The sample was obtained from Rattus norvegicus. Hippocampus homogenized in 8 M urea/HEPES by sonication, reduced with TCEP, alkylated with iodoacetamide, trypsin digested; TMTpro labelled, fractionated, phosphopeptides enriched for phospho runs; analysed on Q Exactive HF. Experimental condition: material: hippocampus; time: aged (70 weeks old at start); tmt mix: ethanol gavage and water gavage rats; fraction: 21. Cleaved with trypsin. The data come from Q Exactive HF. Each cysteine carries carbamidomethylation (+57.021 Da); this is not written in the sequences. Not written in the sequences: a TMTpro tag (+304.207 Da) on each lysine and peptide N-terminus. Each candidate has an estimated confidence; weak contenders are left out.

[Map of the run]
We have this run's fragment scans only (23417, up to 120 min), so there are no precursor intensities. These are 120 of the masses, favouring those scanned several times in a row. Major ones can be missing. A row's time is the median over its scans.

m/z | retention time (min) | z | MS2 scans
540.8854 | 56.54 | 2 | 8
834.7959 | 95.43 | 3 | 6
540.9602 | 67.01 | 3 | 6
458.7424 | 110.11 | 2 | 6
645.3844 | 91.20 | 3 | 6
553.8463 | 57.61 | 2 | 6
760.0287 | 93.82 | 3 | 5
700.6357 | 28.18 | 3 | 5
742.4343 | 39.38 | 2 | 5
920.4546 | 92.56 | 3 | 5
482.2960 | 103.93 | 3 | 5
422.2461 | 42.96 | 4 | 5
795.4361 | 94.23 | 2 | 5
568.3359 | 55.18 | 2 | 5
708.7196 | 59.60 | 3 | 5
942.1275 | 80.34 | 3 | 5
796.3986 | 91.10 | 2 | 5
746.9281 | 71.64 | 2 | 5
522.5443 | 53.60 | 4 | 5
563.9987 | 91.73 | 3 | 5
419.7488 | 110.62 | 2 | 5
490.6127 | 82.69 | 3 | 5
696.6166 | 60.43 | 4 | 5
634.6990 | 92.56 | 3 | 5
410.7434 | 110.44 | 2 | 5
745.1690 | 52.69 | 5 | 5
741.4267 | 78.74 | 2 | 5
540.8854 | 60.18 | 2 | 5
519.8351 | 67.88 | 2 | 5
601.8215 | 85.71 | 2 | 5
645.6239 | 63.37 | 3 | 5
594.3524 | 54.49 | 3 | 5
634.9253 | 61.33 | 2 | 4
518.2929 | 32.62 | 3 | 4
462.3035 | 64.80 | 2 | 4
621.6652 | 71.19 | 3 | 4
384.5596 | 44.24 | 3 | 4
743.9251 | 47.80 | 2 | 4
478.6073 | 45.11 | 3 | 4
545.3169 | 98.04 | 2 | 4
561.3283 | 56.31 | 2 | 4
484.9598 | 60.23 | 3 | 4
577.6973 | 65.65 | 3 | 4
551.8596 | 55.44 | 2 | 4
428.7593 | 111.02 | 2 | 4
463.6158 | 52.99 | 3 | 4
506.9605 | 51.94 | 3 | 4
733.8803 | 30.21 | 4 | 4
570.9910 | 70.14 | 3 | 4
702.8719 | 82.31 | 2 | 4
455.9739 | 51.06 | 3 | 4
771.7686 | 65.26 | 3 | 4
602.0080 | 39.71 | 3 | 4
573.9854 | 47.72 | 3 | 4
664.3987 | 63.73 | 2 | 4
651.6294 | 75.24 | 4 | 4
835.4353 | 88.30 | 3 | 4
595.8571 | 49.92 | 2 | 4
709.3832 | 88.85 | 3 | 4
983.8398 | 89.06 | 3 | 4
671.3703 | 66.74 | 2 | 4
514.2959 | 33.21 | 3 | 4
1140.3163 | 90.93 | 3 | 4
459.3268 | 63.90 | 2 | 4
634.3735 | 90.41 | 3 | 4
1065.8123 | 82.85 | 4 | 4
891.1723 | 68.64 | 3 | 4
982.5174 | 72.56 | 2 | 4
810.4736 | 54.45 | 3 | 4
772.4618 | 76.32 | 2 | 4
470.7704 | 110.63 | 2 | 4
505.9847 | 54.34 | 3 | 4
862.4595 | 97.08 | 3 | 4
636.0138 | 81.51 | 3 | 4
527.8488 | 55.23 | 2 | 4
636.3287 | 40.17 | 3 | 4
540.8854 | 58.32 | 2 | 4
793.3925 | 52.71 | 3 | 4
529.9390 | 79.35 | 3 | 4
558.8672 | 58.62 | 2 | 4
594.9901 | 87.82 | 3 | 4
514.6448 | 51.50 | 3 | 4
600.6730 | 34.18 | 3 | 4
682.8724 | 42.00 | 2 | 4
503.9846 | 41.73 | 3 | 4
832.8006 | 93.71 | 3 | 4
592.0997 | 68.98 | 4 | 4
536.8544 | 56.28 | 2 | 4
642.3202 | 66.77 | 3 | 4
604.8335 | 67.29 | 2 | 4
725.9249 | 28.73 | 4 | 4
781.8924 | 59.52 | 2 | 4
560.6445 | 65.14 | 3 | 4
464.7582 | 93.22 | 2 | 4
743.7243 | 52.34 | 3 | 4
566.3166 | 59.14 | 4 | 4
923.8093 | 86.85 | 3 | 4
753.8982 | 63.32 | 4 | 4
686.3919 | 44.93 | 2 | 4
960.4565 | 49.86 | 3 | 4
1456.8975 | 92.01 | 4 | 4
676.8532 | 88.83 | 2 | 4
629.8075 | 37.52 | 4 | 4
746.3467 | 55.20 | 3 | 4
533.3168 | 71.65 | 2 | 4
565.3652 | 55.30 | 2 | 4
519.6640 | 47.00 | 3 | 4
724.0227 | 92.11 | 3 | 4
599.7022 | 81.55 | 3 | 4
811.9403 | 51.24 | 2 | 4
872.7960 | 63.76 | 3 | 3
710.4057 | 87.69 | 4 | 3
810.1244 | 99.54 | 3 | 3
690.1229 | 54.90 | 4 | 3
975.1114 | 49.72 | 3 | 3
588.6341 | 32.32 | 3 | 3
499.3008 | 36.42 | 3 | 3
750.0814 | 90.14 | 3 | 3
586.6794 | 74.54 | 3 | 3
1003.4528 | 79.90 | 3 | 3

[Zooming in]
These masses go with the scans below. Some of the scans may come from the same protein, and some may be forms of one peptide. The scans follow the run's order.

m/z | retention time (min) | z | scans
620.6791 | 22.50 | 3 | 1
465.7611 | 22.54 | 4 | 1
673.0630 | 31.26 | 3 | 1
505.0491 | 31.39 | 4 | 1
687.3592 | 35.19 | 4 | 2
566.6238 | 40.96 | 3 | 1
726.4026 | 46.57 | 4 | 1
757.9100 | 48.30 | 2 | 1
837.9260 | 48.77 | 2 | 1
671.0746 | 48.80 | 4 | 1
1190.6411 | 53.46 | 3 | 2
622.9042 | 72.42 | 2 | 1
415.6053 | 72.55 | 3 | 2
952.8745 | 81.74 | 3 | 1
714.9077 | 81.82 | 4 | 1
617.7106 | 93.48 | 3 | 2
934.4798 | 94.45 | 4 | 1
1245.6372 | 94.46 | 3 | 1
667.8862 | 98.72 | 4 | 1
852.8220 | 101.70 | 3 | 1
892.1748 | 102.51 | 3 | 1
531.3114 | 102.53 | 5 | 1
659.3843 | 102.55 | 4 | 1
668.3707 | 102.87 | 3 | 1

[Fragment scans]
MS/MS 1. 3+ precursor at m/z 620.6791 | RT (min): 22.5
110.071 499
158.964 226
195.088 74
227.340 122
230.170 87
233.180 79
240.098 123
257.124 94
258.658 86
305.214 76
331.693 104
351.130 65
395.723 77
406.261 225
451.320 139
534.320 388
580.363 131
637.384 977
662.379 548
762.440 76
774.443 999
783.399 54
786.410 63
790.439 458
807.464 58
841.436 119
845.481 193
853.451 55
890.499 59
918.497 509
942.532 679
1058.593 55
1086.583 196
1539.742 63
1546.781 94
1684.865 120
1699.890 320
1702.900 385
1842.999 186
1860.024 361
Peaks accounted for: y1 +K = 451.320 | y2 +E = 580.363 | y3 +G = 637.384 | y4 +H = 774.443 | y5 +A = 845.481 | y6 +P = 942.532 | b1 +T = 406.261 | b2 +Q = 534.320 | b3 +Q = 662.379 | b4 +Q = 790.439 | b5 +Q = 918.497 | b7 +PA = 1086.583 | a4 = 762.440 | a5 = 890.499 | a7 = 1058.593 | p = 1860.024 | int. HG = 195.088 | int. QQ = 257.124 | H immonium = 110.071 | whole tag = 305.214
Likeliest peptide: TQQQQPAHGEK - very strong

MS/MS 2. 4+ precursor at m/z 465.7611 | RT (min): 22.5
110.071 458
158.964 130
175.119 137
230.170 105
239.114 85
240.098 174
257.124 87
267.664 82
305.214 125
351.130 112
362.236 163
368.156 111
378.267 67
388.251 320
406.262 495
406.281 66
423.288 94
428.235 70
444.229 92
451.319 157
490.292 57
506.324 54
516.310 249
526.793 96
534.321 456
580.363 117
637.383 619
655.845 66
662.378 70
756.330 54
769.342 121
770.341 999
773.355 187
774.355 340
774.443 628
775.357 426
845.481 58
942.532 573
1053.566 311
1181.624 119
The same neutral mass as scan 1, in a different charge state and at about the same time. Recurring here: scan 1's b2, b3, y1, y2, y3, y4, y5 and y6.
Peaks accounted for: y1 +K = 451.319 | y2 +E = 580.363 | y3 +G = 637.383 | y4 +H = 774.443 | y5 +A = 845.481 | y6 +P = 942.532 | b1 +T = 406.262 | b2 +Q = 534.321 | b3 +Q = 662.378 | y7-NH3 = 1053.566 | y7-H2O²⁺ = 526.793 | y8-NH3 = 1181.624 | b2-H2O = 516.310 | a1 = 378.267 | a2 = 506.324 | int. QQ = 257.124 | H immonium = 110.071 | whole tag = 305.214
Likeliest peptide: TQQQQPAHGEK - very strong

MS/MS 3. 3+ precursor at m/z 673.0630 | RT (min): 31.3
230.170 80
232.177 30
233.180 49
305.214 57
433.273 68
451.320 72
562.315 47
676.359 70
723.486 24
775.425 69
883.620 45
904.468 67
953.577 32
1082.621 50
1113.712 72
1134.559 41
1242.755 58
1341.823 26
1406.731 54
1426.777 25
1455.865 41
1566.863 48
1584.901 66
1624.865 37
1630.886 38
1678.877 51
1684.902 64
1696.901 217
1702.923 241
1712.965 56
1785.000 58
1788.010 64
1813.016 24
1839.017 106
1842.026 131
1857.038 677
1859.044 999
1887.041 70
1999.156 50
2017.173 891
Peaks accounted for: y1 +K = 451.320 | y2 +K = 883.620 | y4 +TE = 1113.712 | y5 +E = 1242.755 | y6 +V = 1341.823 | y7 +N = 1455.865 | y8 +E = 1584.901 | b1 +Q = 433.273 | b2 +E = 562.315 | b3 +N = 676.359 | b4 +V = 775.425 | b5 +E = 904.468 | b7 +TE = 1134.559 | b8 +K = 1566.863 | p = 2017.173 | whole tag = 305.214
Likeliest peptide: QENVETEKK - very strong

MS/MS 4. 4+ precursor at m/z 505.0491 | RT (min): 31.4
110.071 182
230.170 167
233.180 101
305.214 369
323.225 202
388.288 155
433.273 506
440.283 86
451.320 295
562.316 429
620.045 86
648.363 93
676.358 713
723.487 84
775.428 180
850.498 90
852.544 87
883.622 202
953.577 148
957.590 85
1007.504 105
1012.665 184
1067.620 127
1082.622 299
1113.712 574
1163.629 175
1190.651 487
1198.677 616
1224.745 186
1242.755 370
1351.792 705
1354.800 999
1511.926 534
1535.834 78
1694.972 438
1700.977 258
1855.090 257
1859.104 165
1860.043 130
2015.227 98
The same neutral mass as scan 3, in a different charge state and at about the same time. Shared peaks include that scan's b1, b2, b3, b4, y1, y2, y4 and y5.
Peaks accounted for: y1 +K = 451.320 | y2 +K = 883.622 | y3 +E = 1012.665 | y4 +T = 1113.712 | y5 +E = 1242.755 | b1 +Q = 433.273 | b2 +E = 562.316 | b3 +N = 676.358 | b4 +V = 775.428 | y5-H2O = 1224.745 | a3 = 648.363 | whole tag = 305.214
Likeliest peptide: QENVETEKK - very strong

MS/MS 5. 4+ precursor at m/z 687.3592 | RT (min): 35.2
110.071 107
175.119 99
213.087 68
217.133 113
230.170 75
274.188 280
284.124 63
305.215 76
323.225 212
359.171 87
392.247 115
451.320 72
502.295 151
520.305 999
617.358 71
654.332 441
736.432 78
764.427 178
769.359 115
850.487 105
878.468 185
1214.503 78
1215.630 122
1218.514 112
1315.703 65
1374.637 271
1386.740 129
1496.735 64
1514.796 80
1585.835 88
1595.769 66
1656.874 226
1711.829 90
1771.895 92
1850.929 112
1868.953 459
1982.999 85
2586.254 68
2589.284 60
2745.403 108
Peaks accounted for: y1 +R = 175.119 | y2 +V = 274.188 | y5 +HQD = 654.332 | y6 +N[Deamidated] = 769.359 | y8 +NK = 1315.703 | y9 +A = 1386.740 | y10 +Q = 1514.796 | y11 +A = 1585.835 | y12 +A = 1656.874 | y13 +D = 1771.895 | y14 +P = 1868.953 | y15 +N = 1982.999 | b1 +S = 392.247 | b2 +Q = 520.305 | b3 +P = 617.358 | b4 +F = 764.427 | b5 +N = 878.468 | y14-H2O = 1850.929 | b2-H2O = 502.295 | a4 = 736.432 | int. PD = 213.087 | int. PDA = 284.124 | int. PFN = 359.171 | H immonium = 110.071 | whole tag = 305.215
Likeliest peptide: SQPFNPDAAQANKN[Deamidated]HQDVR - very strong

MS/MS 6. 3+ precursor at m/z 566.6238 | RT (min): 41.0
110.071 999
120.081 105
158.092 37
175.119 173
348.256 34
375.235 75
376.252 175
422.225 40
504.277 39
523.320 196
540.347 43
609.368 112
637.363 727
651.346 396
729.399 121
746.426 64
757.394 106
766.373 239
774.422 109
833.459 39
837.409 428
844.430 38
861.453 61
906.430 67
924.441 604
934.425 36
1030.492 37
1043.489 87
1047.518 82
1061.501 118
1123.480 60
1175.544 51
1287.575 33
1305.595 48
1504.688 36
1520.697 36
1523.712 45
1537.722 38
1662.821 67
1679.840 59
Peaks accounted for: no ion series assigned
Likeliest peptide: no reliable match

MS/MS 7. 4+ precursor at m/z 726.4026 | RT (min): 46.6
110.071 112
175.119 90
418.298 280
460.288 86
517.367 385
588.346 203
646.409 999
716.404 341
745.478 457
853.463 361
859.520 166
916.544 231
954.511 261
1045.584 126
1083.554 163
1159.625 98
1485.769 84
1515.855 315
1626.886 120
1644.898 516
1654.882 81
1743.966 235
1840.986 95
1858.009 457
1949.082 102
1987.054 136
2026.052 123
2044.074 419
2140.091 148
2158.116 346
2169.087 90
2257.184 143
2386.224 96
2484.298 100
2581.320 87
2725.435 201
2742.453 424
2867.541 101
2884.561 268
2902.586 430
Peaks accounted for: y1 +R = 175.119 | y4 +VVS = 460.288 | y5 +Q = 588.346 | y6 +Q = 716.404 | y7 +H = 853.463 | y8 +T = 954.511 | y9 +E = 1083.554 | y10 +K = 1515.855 | y11 +E = 1644.898 | y12 +V = 1743.966 | y13 +N = 1858.009 | y14 +E = 1987.054 | y15 +G = 2044.074 | y16 +N = 2158.116 | y17 +V = 2257.184 | y18 +E = 2386.224 | b1 +L = 418.298 | b2 +V = 517.367 | b3 +E = 646.409 | b4 +V = 745.478 | b5 +N = 859.520 | b6 +G = 916.544 | b7 +E = 1045.584 | b8 +N = 1159.625 | b12 = 1949.082 | y11-H2O = 1626.886 | y13-NH3 = 1840.986 | y15-H2O = 2026.052 | y16-H2O = 2140.091 | p = 2902.586 | H immonium = 110.071
Likeliest peptide: LVEVNGENVEKETHQQVVSR - very strong

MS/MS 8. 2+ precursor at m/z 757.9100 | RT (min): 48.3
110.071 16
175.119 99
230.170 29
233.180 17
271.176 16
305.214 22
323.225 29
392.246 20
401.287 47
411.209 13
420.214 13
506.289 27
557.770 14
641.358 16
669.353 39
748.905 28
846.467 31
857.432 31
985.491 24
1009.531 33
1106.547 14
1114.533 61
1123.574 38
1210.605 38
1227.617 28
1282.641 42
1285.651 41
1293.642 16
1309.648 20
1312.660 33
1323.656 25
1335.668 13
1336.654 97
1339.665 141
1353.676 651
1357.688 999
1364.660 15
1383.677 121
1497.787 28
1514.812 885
Peaks accounted for: y1 +R = 175.119 | y3 +LL = 401.287 | y7 = 846.467 | y8 +Y = 1009.531 | y9 +N = 1123.574 | b1 +S = 392.246 | b2 +N = 506.289 | b3 +Y = 669.353 | b5 +ST = 857.432 | b6 +Q = 985.491 | b7 +E = 1114.533 | b8 +L = 1227.617 | y2-NH3 = 271.176 | y9-NH3 = 1106.547 | a3 = 641.358 | p-H2O²⁺ = 748.905 | p = 1514.812 | whole tag = 305.214
Likeliest peptide: SNYSTQELLR - very strong

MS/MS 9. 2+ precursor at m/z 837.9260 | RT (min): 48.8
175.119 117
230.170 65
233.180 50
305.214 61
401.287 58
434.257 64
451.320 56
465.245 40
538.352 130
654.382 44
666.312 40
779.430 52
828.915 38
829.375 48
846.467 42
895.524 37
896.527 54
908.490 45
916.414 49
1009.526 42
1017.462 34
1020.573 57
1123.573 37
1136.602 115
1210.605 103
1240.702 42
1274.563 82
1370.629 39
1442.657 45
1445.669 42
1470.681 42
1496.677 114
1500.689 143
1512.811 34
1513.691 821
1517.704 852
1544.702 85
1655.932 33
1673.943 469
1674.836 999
Relative to scan 8, the neutral mass is about 160.03 Da heavier. Recurring here: scan 8's y1, y3, y7, y8 and y9. Shifted by that mass: scan 8's b3 to 829.375 (b4 here), b5 to 1017.462 (b6 here), b7 to 1274.563 (b8 here).
Peaks accounted for: y1 +R = 175.119 | y3 +LL = 401.287 | y7 = 846.467 | y8 +Y = 1009.526 | y9 +N = 1123.573 | y10 +S = 1210.605 | b1 +C = 465.245 | b4 +SNY = 829.375 | b5 +S = 916.414 | b6 +T = 1017.462 | b8 +QE = 1274.563 | b9-NH3 = 1370.629 | p-H2O²⁺ = 828.915 | p = 1674.836 | whole tag = 305.214
Likeliest peptide: CSNYSTQELLR - strong

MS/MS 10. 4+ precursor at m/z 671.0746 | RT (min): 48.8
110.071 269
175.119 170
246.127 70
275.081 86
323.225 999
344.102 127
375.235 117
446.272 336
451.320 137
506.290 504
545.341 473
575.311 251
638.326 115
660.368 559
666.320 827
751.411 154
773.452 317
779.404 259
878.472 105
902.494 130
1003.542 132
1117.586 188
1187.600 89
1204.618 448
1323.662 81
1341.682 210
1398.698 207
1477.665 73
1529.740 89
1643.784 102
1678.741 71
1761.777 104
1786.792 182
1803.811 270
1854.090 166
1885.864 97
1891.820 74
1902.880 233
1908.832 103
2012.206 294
Peaks accounted for: y1 +R = 175.119 | y3 +SL = 375.235 | y4 +A = 446.272 | y5 +V = 545.341 | y6 +D = 660.368 | y7 +I = 773.452 | y8 +E = 902.494 | y9 +T = 1003.542 | y10 +N = 1117.586 | y11 +S = 1204.618 | y12 +H = 1341.682 | y13 +G = 1398.698 | y14 +M = 1529.740 | y15 +N = 1643.784 | y16 +C = 1803.811 | y17 +V = 1902.880 | b2 +NS = 506.290 | b3 +C = 666.320 | b4 +I = 779.404 | b5 +V = 878.472 | b10 = 1477.665 | b12 +SN = 1678.741 | b14 +TE = 1908.832 | y11-NH3 = 1187.600 | y12-H2O = 1323.662 | y16-NH3 = 1786.792 | y17-NH3 = 1885.864 | b13-H2O = 1761.777 | b14-NH3 = 1891.820 | a3 = 638.326 | a4 = 751.411 | int. CN = 275.081 | H immonium = 110.071
Likeliest peptide: NSCIVCNMGHSNTEIDVASLR - very strong

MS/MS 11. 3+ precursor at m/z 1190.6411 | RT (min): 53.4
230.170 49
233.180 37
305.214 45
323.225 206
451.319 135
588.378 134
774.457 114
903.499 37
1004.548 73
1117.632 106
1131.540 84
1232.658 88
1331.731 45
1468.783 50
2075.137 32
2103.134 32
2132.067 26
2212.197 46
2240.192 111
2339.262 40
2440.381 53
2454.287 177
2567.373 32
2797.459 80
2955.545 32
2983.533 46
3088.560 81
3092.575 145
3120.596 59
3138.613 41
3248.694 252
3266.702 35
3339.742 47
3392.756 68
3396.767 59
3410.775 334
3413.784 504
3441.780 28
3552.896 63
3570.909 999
Peaks accounted for: no ion series assigned
Likeliest peptide: no reliable match

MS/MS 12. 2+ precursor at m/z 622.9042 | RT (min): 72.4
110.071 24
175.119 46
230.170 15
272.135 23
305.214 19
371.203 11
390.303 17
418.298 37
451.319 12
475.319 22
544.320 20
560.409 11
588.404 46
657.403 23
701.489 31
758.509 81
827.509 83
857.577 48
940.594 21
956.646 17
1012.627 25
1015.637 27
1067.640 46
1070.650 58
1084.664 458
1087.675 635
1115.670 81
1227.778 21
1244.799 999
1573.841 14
Peaks accounted for: y1 +R = 175.119 | y5 = 544.320 | y6 +I = 657.403 | y8 +GI = 827.509 | b1 +L = 418.298 | b2 +G = 475.319 | b3 +I = 588.404 | b4 +I = 701.489 | b5 +G = 758.509 | b6 +V = 857.577 | b7 +V = 956.646 | y2-NH3 = 272.135 | y3-NH3 = 371.203 | a1 = 390.303 | a3 = 560.409 | p = 1244.799 | whole tag = 305.214
Likeliest peptide: LGIIGVVNR - very strong

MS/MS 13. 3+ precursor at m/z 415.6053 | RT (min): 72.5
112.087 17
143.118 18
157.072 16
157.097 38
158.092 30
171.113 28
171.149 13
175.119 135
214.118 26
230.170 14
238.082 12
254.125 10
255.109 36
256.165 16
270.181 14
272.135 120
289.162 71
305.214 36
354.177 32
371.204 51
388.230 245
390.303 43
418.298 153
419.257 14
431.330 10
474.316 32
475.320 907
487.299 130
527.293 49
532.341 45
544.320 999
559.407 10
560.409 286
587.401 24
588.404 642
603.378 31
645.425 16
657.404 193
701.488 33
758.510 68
Same neutral mass as scan 12, in a different charge state and at about the same time. Recurring here: that scan's b1, b2, b3, b4, b5, y1, y5 and y6.
Peaks accounted for: y1 +R = 175.119 | y2 +N = 289.162 | y3 +V = 388.230 | y4 +V = 487.299 | y5 +G = 544.320 | y6 +I = 657.404 | b1 +L = 418.298 | b2 +G = 475.320 | b3 +I = 588.404 | b4 +I = 701.488 | b5 +G = 758.510 | y1-NH3 = 158.092 | y2-NH3 = 272.135 | y3-NH3 = 371.204 | y5-NH3 = 527.293 | a1 = 390.303 | a3 = 560.409 | int. GI-CO = 143.118 | int. GV = 157.097 | int. GI = 171.113 | int. VN = 214.118 | int. GVV = 256.165 | int. IGV = 270.181 | R-NH3 immonium = 112.087 | whole tag = 305.214
Likeliest peptide: LGIIGVVNR - very strong

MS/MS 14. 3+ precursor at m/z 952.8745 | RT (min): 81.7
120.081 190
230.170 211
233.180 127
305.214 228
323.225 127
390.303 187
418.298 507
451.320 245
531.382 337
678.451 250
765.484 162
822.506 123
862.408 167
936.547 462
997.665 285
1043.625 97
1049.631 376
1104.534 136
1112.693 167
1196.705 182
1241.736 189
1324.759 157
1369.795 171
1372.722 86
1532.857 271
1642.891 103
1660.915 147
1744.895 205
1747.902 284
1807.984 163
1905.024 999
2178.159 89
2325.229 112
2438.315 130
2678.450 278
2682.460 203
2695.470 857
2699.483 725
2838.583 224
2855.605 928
Peaks accounted for: y1 +K = 451.320 | y3 +NK = 997.665 | y4 +D = 1112.693 | y5 +E = 1241.736 | y6 +Q = 1369.795 | y7 +Y = 1532.857 | y8 +Q = 1660.915 | y9 +F = 1807.984 | b1 +I = 418.298 | b2 +I = 531.382 | b3 +F = 678.451 | b4 +S = 765.484 | b5 +G = 822.506 | b6 +N = 936.547 | b7 +L = 1049.631 | b8 +F = 1196.705 | b9 +Q = 1324.759 | y8-H2O = 1642.891 | a1 = 390.303 | F immonium = 120.081 | whole tag = 305.214
Likeliest peptide: IIFSGNLFQYQEDNKK - very strong

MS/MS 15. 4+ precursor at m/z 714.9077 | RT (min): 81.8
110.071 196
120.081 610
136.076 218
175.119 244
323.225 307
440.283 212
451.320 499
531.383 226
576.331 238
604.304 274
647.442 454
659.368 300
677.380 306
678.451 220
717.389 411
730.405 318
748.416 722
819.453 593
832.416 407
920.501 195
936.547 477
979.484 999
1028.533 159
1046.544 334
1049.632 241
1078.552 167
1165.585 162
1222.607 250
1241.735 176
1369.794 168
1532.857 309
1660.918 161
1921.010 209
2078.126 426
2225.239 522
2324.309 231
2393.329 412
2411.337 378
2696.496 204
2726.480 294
The same neutral mass as scan 14, in a different charge state and at about the same time. Recurring here: that scan's b3, b6, b7, y1, y5, y6, y7 and y8.
Peaks accounted for: y1 +K = 451.320 | y5 = 1241.735 | y6 +Q = 1369.794 | y7 +Y = 1532.857 | y8 +Q = 1660.918 | b2 +II = 531.383 | b3 +F = 678.451 | b6 +SGN = 936.547 | b7 +L = 1049.632 | F immonium = 120.081 | Y immonium = 136.076
Likeliest peptide: IIFSGNLFQYQEDNKK - very strong

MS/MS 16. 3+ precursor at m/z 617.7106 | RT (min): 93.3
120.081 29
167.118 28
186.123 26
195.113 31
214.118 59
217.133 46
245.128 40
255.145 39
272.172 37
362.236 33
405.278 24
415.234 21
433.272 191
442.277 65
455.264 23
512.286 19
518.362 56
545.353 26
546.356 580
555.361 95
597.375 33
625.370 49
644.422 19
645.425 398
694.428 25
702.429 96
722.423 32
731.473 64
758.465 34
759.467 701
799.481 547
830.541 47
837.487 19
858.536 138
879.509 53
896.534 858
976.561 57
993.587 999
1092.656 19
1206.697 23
Peaks accounted for: y2 +PR = 272.172 | y4 +GL = 442.277 | y5 +L = 555.361 | y6 +F = 702.429 | y7 +P = 799.481 | y8 +P = 896.534 | y9 +P = 993.587 | y10 +V = 1092.656 | y11 +N = 1206.697 | b1 +G = 362.236 | b2 +A = 433.272 | b3 +L = 546.356 | b4 +V = 645.425 | b5 +N = 759.467 | b6 +V = 858.536 | y2-NH3 = 255.145 | y8-NH3 = 879.509 | y9-NH3 = 976.561 | a2 = 405.278 | a3 = 518.362 | a5 = 731.473 | a6 = 830.541 | int. PP-CO = 167.118 | int. VN-CO = 186.123 | int. PP = 195.113 | int. VN = 214.118 | int. PF-CO = 217.133 | int. PF = 245.128 | int. PFLG = 415.234 | int. PPFL = 455.264 | int. PPFLG = 512.286 | int. PPFLGL = 625.370 | F immonium = 120.081
Likeliest peptide: GALVNVPPPFLGLPR - very strong

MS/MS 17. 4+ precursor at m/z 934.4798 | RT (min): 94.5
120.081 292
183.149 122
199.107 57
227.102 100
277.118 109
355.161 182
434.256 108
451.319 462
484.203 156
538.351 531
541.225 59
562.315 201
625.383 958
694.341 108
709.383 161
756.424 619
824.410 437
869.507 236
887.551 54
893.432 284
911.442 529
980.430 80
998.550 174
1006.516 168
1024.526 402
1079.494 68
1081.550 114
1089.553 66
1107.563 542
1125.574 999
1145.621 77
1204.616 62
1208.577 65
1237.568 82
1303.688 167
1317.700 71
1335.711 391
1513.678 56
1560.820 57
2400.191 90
Peaks accounted for: y1 +K = 451.319 | y2 +S = 538.351 | y3 +S = 625.383 | y4 +M = 756.424 | y5 +L = 869.507 | y6 +E = 998.550 | y7 +F = 1145.621 | y9 +GT = 1303.688 | y12 +GTV = 1560.820 | y20 = 2400.191 | b1 +E = 434.256 | b2 +Q = 562.315 | b3 +F = 709.383 | b4 +D = 824.410 | b5 +S = 911.442 | b6 +L = 1024.526 | b7 +T = 1125.574 | b9 +PL = 1335.711 | b5-H2O = 893.432 | b6-H2O = 1006.516 | b7-H2O = 1107.563 | b8-H2O = 1204.616 | b9-H2O = 1317.700 | int. TP = 199.107 | int. PE = 227.102 | int. FE = 277.118 | int. PEQ = 355.161 | int. PEQE = 484.203 | int. PEQEG = 541.225 | int. PLPEQE = 694.341 | F immonium = 120.081
Likeliest peptide: EQFDSLTPLPEQEGPTTGTVGTFELMSSK - very strong

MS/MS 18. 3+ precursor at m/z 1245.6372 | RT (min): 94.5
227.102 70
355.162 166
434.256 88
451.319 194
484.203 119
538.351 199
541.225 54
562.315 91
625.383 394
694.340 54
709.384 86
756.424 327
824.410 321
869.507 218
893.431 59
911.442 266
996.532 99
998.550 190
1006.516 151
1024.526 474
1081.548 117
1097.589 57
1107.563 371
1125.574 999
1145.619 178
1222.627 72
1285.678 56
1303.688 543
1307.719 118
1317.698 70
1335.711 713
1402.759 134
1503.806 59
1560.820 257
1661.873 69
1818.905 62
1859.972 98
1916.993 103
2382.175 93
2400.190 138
The same neutral mass as scan 17, at another charge and at about the same time. Recurring here: that scan's y3, y4, y5, y6, y7, y9, y12 and y20.
Peaks accounted for: y1 +K = 451.319 | y2 +S = 538.351 | y3 +S = 625.383 | y4 +M = 756.424 | y5 +L = 869.507 | y6 +E = 998.550 | y7 +F = 1145.619 | y9 +GT = 1303.688 | y10 +V = 1402.759 | y11 +T = 1503.806 | y12 +G = 1560.820 | y13 +T = 1661.873 | y15 +PT = 1859.972 | y16 +G = 1916.993 | y20 = 2400.190 | b1 +E = 434.256 | b2 +Q = 562.315 | b3 +F = 709.384 | b4 +D = 824.410 | b5 +S = 911.442 | b6 +L = 1024.526 | b7 +T = 1125.574 | b8 +P = 1222.627 | b9 +L = 1335.711 | b13 = 1818.905 | y9-H2O = 1285.678 | y20-H2O = 2382.175 | b5-H2O = 893.431 | b6-H2O = 1006.516 | b7-H2O = 1107.563 | b9-H2O = 1317.698 | a6 = 996.532 | a9 = 1307.719 | int. PE = 227.102 | int. PEQ = 355.162 | int. PEQE = 484.203 | int. PEQEG = 541.225 | int. PLPEQE = 694.340
Likeliest peptide: EQFDSLTPLPEQEGPTTGTVGTFELMSSK - very strong

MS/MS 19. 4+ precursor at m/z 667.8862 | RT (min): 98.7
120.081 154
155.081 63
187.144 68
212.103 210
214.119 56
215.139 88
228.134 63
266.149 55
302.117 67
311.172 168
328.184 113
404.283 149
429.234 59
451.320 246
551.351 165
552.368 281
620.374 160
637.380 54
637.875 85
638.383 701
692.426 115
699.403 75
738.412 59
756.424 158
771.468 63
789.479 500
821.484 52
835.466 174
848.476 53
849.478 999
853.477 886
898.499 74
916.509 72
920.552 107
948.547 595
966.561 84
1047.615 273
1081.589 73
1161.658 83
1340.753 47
Peaks accounted for: y1 +K = 451.320 | y2 +T = 552.368 | y3 +M[Oxidation] = 699.403 | y4 +G = 756.424 | y5 +P = 853.477 | y6 +L = 966.561 | y7 +D = 1081.589 | b1 +V = 404.283 | b2 +F = 551.351 | b3 +S = 638.383 | b5 +PN = 849.478 | b6 +V = 948.547 | b7 +V = 1047.615 | b8 +N = 1161.658 | y4-CH4SO = 692.426 | y4-H2O = 738.412 | y5-CH4SO = 789.479 | y5-H2O = 835.466 | b3-H2O = 620.374 | a5 = 821.484 | a6 = 920.552 | int. PG = 155.081 | int. LT-CO = 187.144 | int. PN = 212.103 | int. NV = 214.119 | int. LT = 215.139 | int. NL = 228.134 | int. PGM[Oxidation] = 302.117 | int. PNV = 311.172 | int. LVD = 328.184 | int. TLVD = 429.234 | F immonium = 120.081
Likeliest peptide: VFSPNVVNLTLVDLPGM[Oxidation]TK - very strong

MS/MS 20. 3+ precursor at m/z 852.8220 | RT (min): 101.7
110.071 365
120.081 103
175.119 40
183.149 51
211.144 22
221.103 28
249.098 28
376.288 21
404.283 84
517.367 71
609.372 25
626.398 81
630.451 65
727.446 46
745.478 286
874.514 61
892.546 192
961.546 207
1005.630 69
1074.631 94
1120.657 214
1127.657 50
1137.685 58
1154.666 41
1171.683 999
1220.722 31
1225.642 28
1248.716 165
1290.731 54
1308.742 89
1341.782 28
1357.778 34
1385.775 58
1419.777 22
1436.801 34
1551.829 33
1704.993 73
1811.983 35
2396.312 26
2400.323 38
Peaks accounted for: y1 +R = 175.119 | y5 = 626.398 | y6 +T = 727.446 | y7 +F = 874.514 | y8 +S = 961.546 | y9 +I = 1074.631 | y10 +P = 1171.683 | y11 +H = 1308.742 | y12 +Q = 1436.801 | y13 +D = 1551.829 | y15 +FL = 1811.983 | b1 +V = 404.283 | b2 +L = 517.367 | b3 +L = 630.451 | b4 +D = 745.478 | b5 +F = 892.546 | b6 +L = 1005.630 | b7 +D = 1120.657 | b8 +Q = 1248.716 | b9 +H = 1385.775 | y5-NH3 = 609.372 | y10-NH3 = 1154.666 | y11-H2O = 1290.731 | y12-NH3 = 1419.777 | a1 = 376.288 | a8 = 1220.722 | a9 = 1357.778 | int. PI-CO = 183.149 | int. PI = 211.144 | H immonium = 110.071 | F immonium = 120.081
Likeliest peptide: VLLDFLDQHPISFTPLIQR - very strong

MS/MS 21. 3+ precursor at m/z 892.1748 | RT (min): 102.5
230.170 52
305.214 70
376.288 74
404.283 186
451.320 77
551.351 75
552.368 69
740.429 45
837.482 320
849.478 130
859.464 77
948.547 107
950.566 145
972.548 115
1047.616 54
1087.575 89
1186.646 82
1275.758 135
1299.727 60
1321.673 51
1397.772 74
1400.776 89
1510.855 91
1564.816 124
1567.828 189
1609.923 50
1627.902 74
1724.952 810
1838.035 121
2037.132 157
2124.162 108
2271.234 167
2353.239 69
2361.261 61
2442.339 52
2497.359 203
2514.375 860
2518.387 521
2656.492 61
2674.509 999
Compared with scan 19, the neutral mass is about 5.99 Da heavier. The peaks in common include scan 19's b1, b2, b5, b6, b7, y1 and y2. Moved by the same mass: scan 19's y7 to 1087.575.
Peaks accounted for: y1 +K = 451.320 | y2 +T = 552.368 | y4 +GM = 740.429 | y5 +P = 837.482 | y6 +L = 950.566 | y7 +D[Cation:Na] = 1087.575 | y8 +V = 1186.646 | y9 +L = 1299.727 | y10 +T = 1400.776 | y12 +NL = 1627.902 | y16 = 2037.132 | y17 +S = 2124.162 | y18 +F = 2271.234 | b1 +V = 404.283 | b2 +F = 551.351 | b5 +SPN = 849.478 | b6 +V = 948.547 | b7 +V = 1047.616 | b13 = 1724.952 | b14 +L = 1838.035 | a1 = 376.288 | p = 2674.509 | whole tag = 305.214
Likeliest peptide: VFSPNVVNLTLVDLPGMTK with a sodium ion in place of a proton (+21.982 Da) (unlocalised) - strong

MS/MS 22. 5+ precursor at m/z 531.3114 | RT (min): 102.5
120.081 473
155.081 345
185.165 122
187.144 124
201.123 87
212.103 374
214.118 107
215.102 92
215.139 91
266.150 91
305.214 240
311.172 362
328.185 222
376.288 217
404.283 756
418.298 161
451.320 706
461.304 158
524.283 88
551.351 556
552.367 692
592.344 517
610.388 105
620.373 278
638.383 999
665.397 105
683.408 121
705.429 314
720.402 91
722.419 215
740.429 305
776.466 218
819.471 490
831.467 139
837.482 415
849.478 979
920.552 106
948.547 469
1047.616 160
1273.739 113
Relative to scan 19, this peptide measures about 16.00 Da lighter. The peaks in common include that scan's b1, b2, b3, b5, b6, b7, y1 and y2. Moved by the same mass: that scan's y3 to 683.408, y4 to 740.429, y5 to 837.482.
Peaks accounted for: y1 +K = 451.320 | y2 +T = 552.367 | y3 +M = 683.408 | y4 +G = 740.429 | y5 +P = 837.482 | b1 +V = 404.283 | b2 +F = 551.351 | b3 +S = 638.383 | b5 +PN = 849.478 | b6 +V = 948.547 | b7 +V = 1047.616 | y3-H2O = 665.397 | y4-H2O = 722.419 | y5-H2O = 819.471 | b3-H2O = 620.373 | b5-H2O = 831.467 | a1 = 376.288 | a3 = 610.388 | a6 = 920.552 | int. PG = 155.081 | int. LT-CO = 187.144 | int. PN = 212.103 | int. NV = 214.118 | int. VD = 215.102 | int. LT = 215.139 | int. PNV = 311.172 | int. LVD = 328.185 | int. PNVVN = 524.283 | F immonium = 120.081 | whole tag = 305.214
Likeliest peptide: VFSPNVVNLTLVDLPGMTK - very strong

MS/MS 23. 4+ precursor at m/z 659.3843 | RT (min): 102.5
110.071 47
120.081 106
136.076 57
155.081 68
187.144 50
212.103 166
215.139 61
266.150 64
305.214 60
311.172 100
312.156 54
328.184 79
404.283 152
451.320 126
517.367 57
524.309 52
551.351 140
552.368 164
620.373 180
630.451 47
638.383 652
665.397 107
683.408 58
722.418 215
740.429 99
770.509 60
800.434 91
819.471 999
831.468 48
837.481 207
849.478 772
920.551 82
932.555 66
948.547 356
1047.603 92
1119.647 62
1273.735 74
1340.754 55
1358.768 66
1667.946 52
Peaks accounted for: no ion series assigned
Likeliest peptide: unidentified

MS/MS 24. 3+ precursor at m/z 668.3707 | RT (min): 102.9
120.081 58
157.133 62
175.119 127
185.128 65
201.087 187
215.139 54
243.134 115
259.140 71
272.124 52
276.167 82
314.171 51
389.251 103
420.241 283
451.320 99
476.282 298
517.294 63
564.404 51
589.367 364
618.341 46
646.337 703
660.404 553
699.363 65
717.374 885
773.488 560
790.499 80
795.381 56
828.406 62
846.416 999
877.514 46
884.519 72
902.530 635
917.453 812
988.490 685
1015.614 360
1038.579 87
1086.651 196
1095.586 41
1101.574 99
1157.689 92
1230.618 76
Peaks accounted for: y1 +R = 175.119 | y2 +T = 276.167 | y3 +I = 389.251 | y4 +S = 476.282 | y5 +L = 589.367 | y6 +A = 660.404 | y7 +L = 773.488 | y8 +E = 902.530 | y9 +L = 1015.614 | y10 +A = 1086.651 | y11 +A = 1157.689 | b1 +D = 420.241 | b2 +P = 517.294 | b3 +E = 646.337 | b4 +A = 717.374 | b5 +E = 846.416 | b6 +A = 917.453 | b7 +A = 988.490 | b8 +L = 1101.574 | b9 +E = 1230.618 | y2-NH3 = 259.140 | y8-H2O = 884.519 | b4-H2O = 699.363 | b5-H2O = 828.406 | a3 = 618.341 | int. AL-CO = 157.133 | int. AL = 185.128 | int. EA = 201.087 | int. IT = 215.139 | int. LE = 243.134 | int. AEA = 272.124 | int. ALE = 314.171
Likeliest peptide: DPEAEAALELALSITR - very strong

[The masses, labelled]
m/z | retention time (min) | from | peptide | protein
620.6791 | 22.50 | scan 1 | TQQQQPAHGEK | Vars1
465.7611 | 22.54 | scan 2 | TQQQQPAHGEK | Vars1
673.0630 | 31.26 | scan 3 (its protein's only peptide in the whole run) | QENVETEKK | Kif5c (rests on one peptide)
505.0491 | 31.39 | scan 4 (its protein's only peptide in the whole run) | QENVETEKK | Kif5c (rests on one peptide)
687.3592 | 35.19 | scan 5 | SQPFNPDAAQANKN[Deamidated]HQDVR | Rapgef4
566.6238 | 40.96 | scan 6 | unknown | -
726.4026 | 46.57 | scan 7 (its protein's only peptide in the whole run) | LVEVNGENVEKETHQQVVSR | Nherf1 (rests on one peptide)
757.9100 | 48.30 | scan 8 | SNYSTQELLR | Dnm1l
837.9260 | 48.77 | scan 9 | CSNYSTQELLR | Dnm1l
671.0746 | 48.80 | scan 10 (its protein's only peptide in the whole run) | NSCIVCNMGHSNTEIDVASLR | Ahcyl2 (rests on one peptide)
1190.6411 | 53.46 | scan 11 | unknown | -
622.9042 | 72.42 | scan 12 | LGIIGVVNR | Dnm1l
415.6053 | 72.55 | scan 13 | LGIIGVVNR | Dnm1l
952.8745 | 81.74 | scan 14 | IIFSGNLFQYQEDNKK | Niban2
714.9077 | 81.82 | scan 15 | IIFSGNLFQYQEDNKK | Niban2
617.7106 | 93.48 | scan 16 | GALVNVPPPFLGLPR | Vars1
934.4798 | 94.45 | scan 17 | EQFDSLTPLPEQEGPTTGTVGTFELMSSK | Rapgef4
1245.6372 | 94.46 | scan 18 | EQFDSLTPLPEQEGPTTGTVGTFELMSSK | Rapgef4
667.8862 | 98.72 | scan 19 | VFSPNVVNLTLVDLPGM[Oxidation]TK | Dnm1l
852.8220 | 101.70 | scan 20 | VLLDFLDQHPISFTPLIQR | Ipo11
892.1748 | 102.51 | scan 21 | VFSPNVVNLTLVDLPGMTK, carrying a sodium ion in place of a proton (+21.982 Da) at an undetermined site | Dnm1l
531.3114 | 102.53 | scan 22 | VFSPNVVNLTLVDLPGMTK | Dnm1l
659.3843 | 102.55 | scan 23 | unknown | -
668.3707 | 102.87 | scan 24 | DPEAEAALELALSITR | Vars1

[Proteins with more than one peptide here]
- Scans 1, 2, 16 and 24: 3 peptides of Valine--tRNA ligase (Vars1, Q04462). These scans cover residues 253-263, 619-633 and 1101-1116 of its 1264 residues.
- Scans 5, 17 and 18: 2 peptides of Rap guanine nucleotide exchange factor 4 (Rapgef4, Q9Z1C7). These scans cover residues 171-199 and 391-409 of its 436 residues.
- Scans 8, 9, 12, 13, 19, 21 and 22: 4 peptides of Dynamin-1-like protein (Dnm1l, O35303). These scans cover residues 147-165, 252-260 and 459-469 of its 755 residues.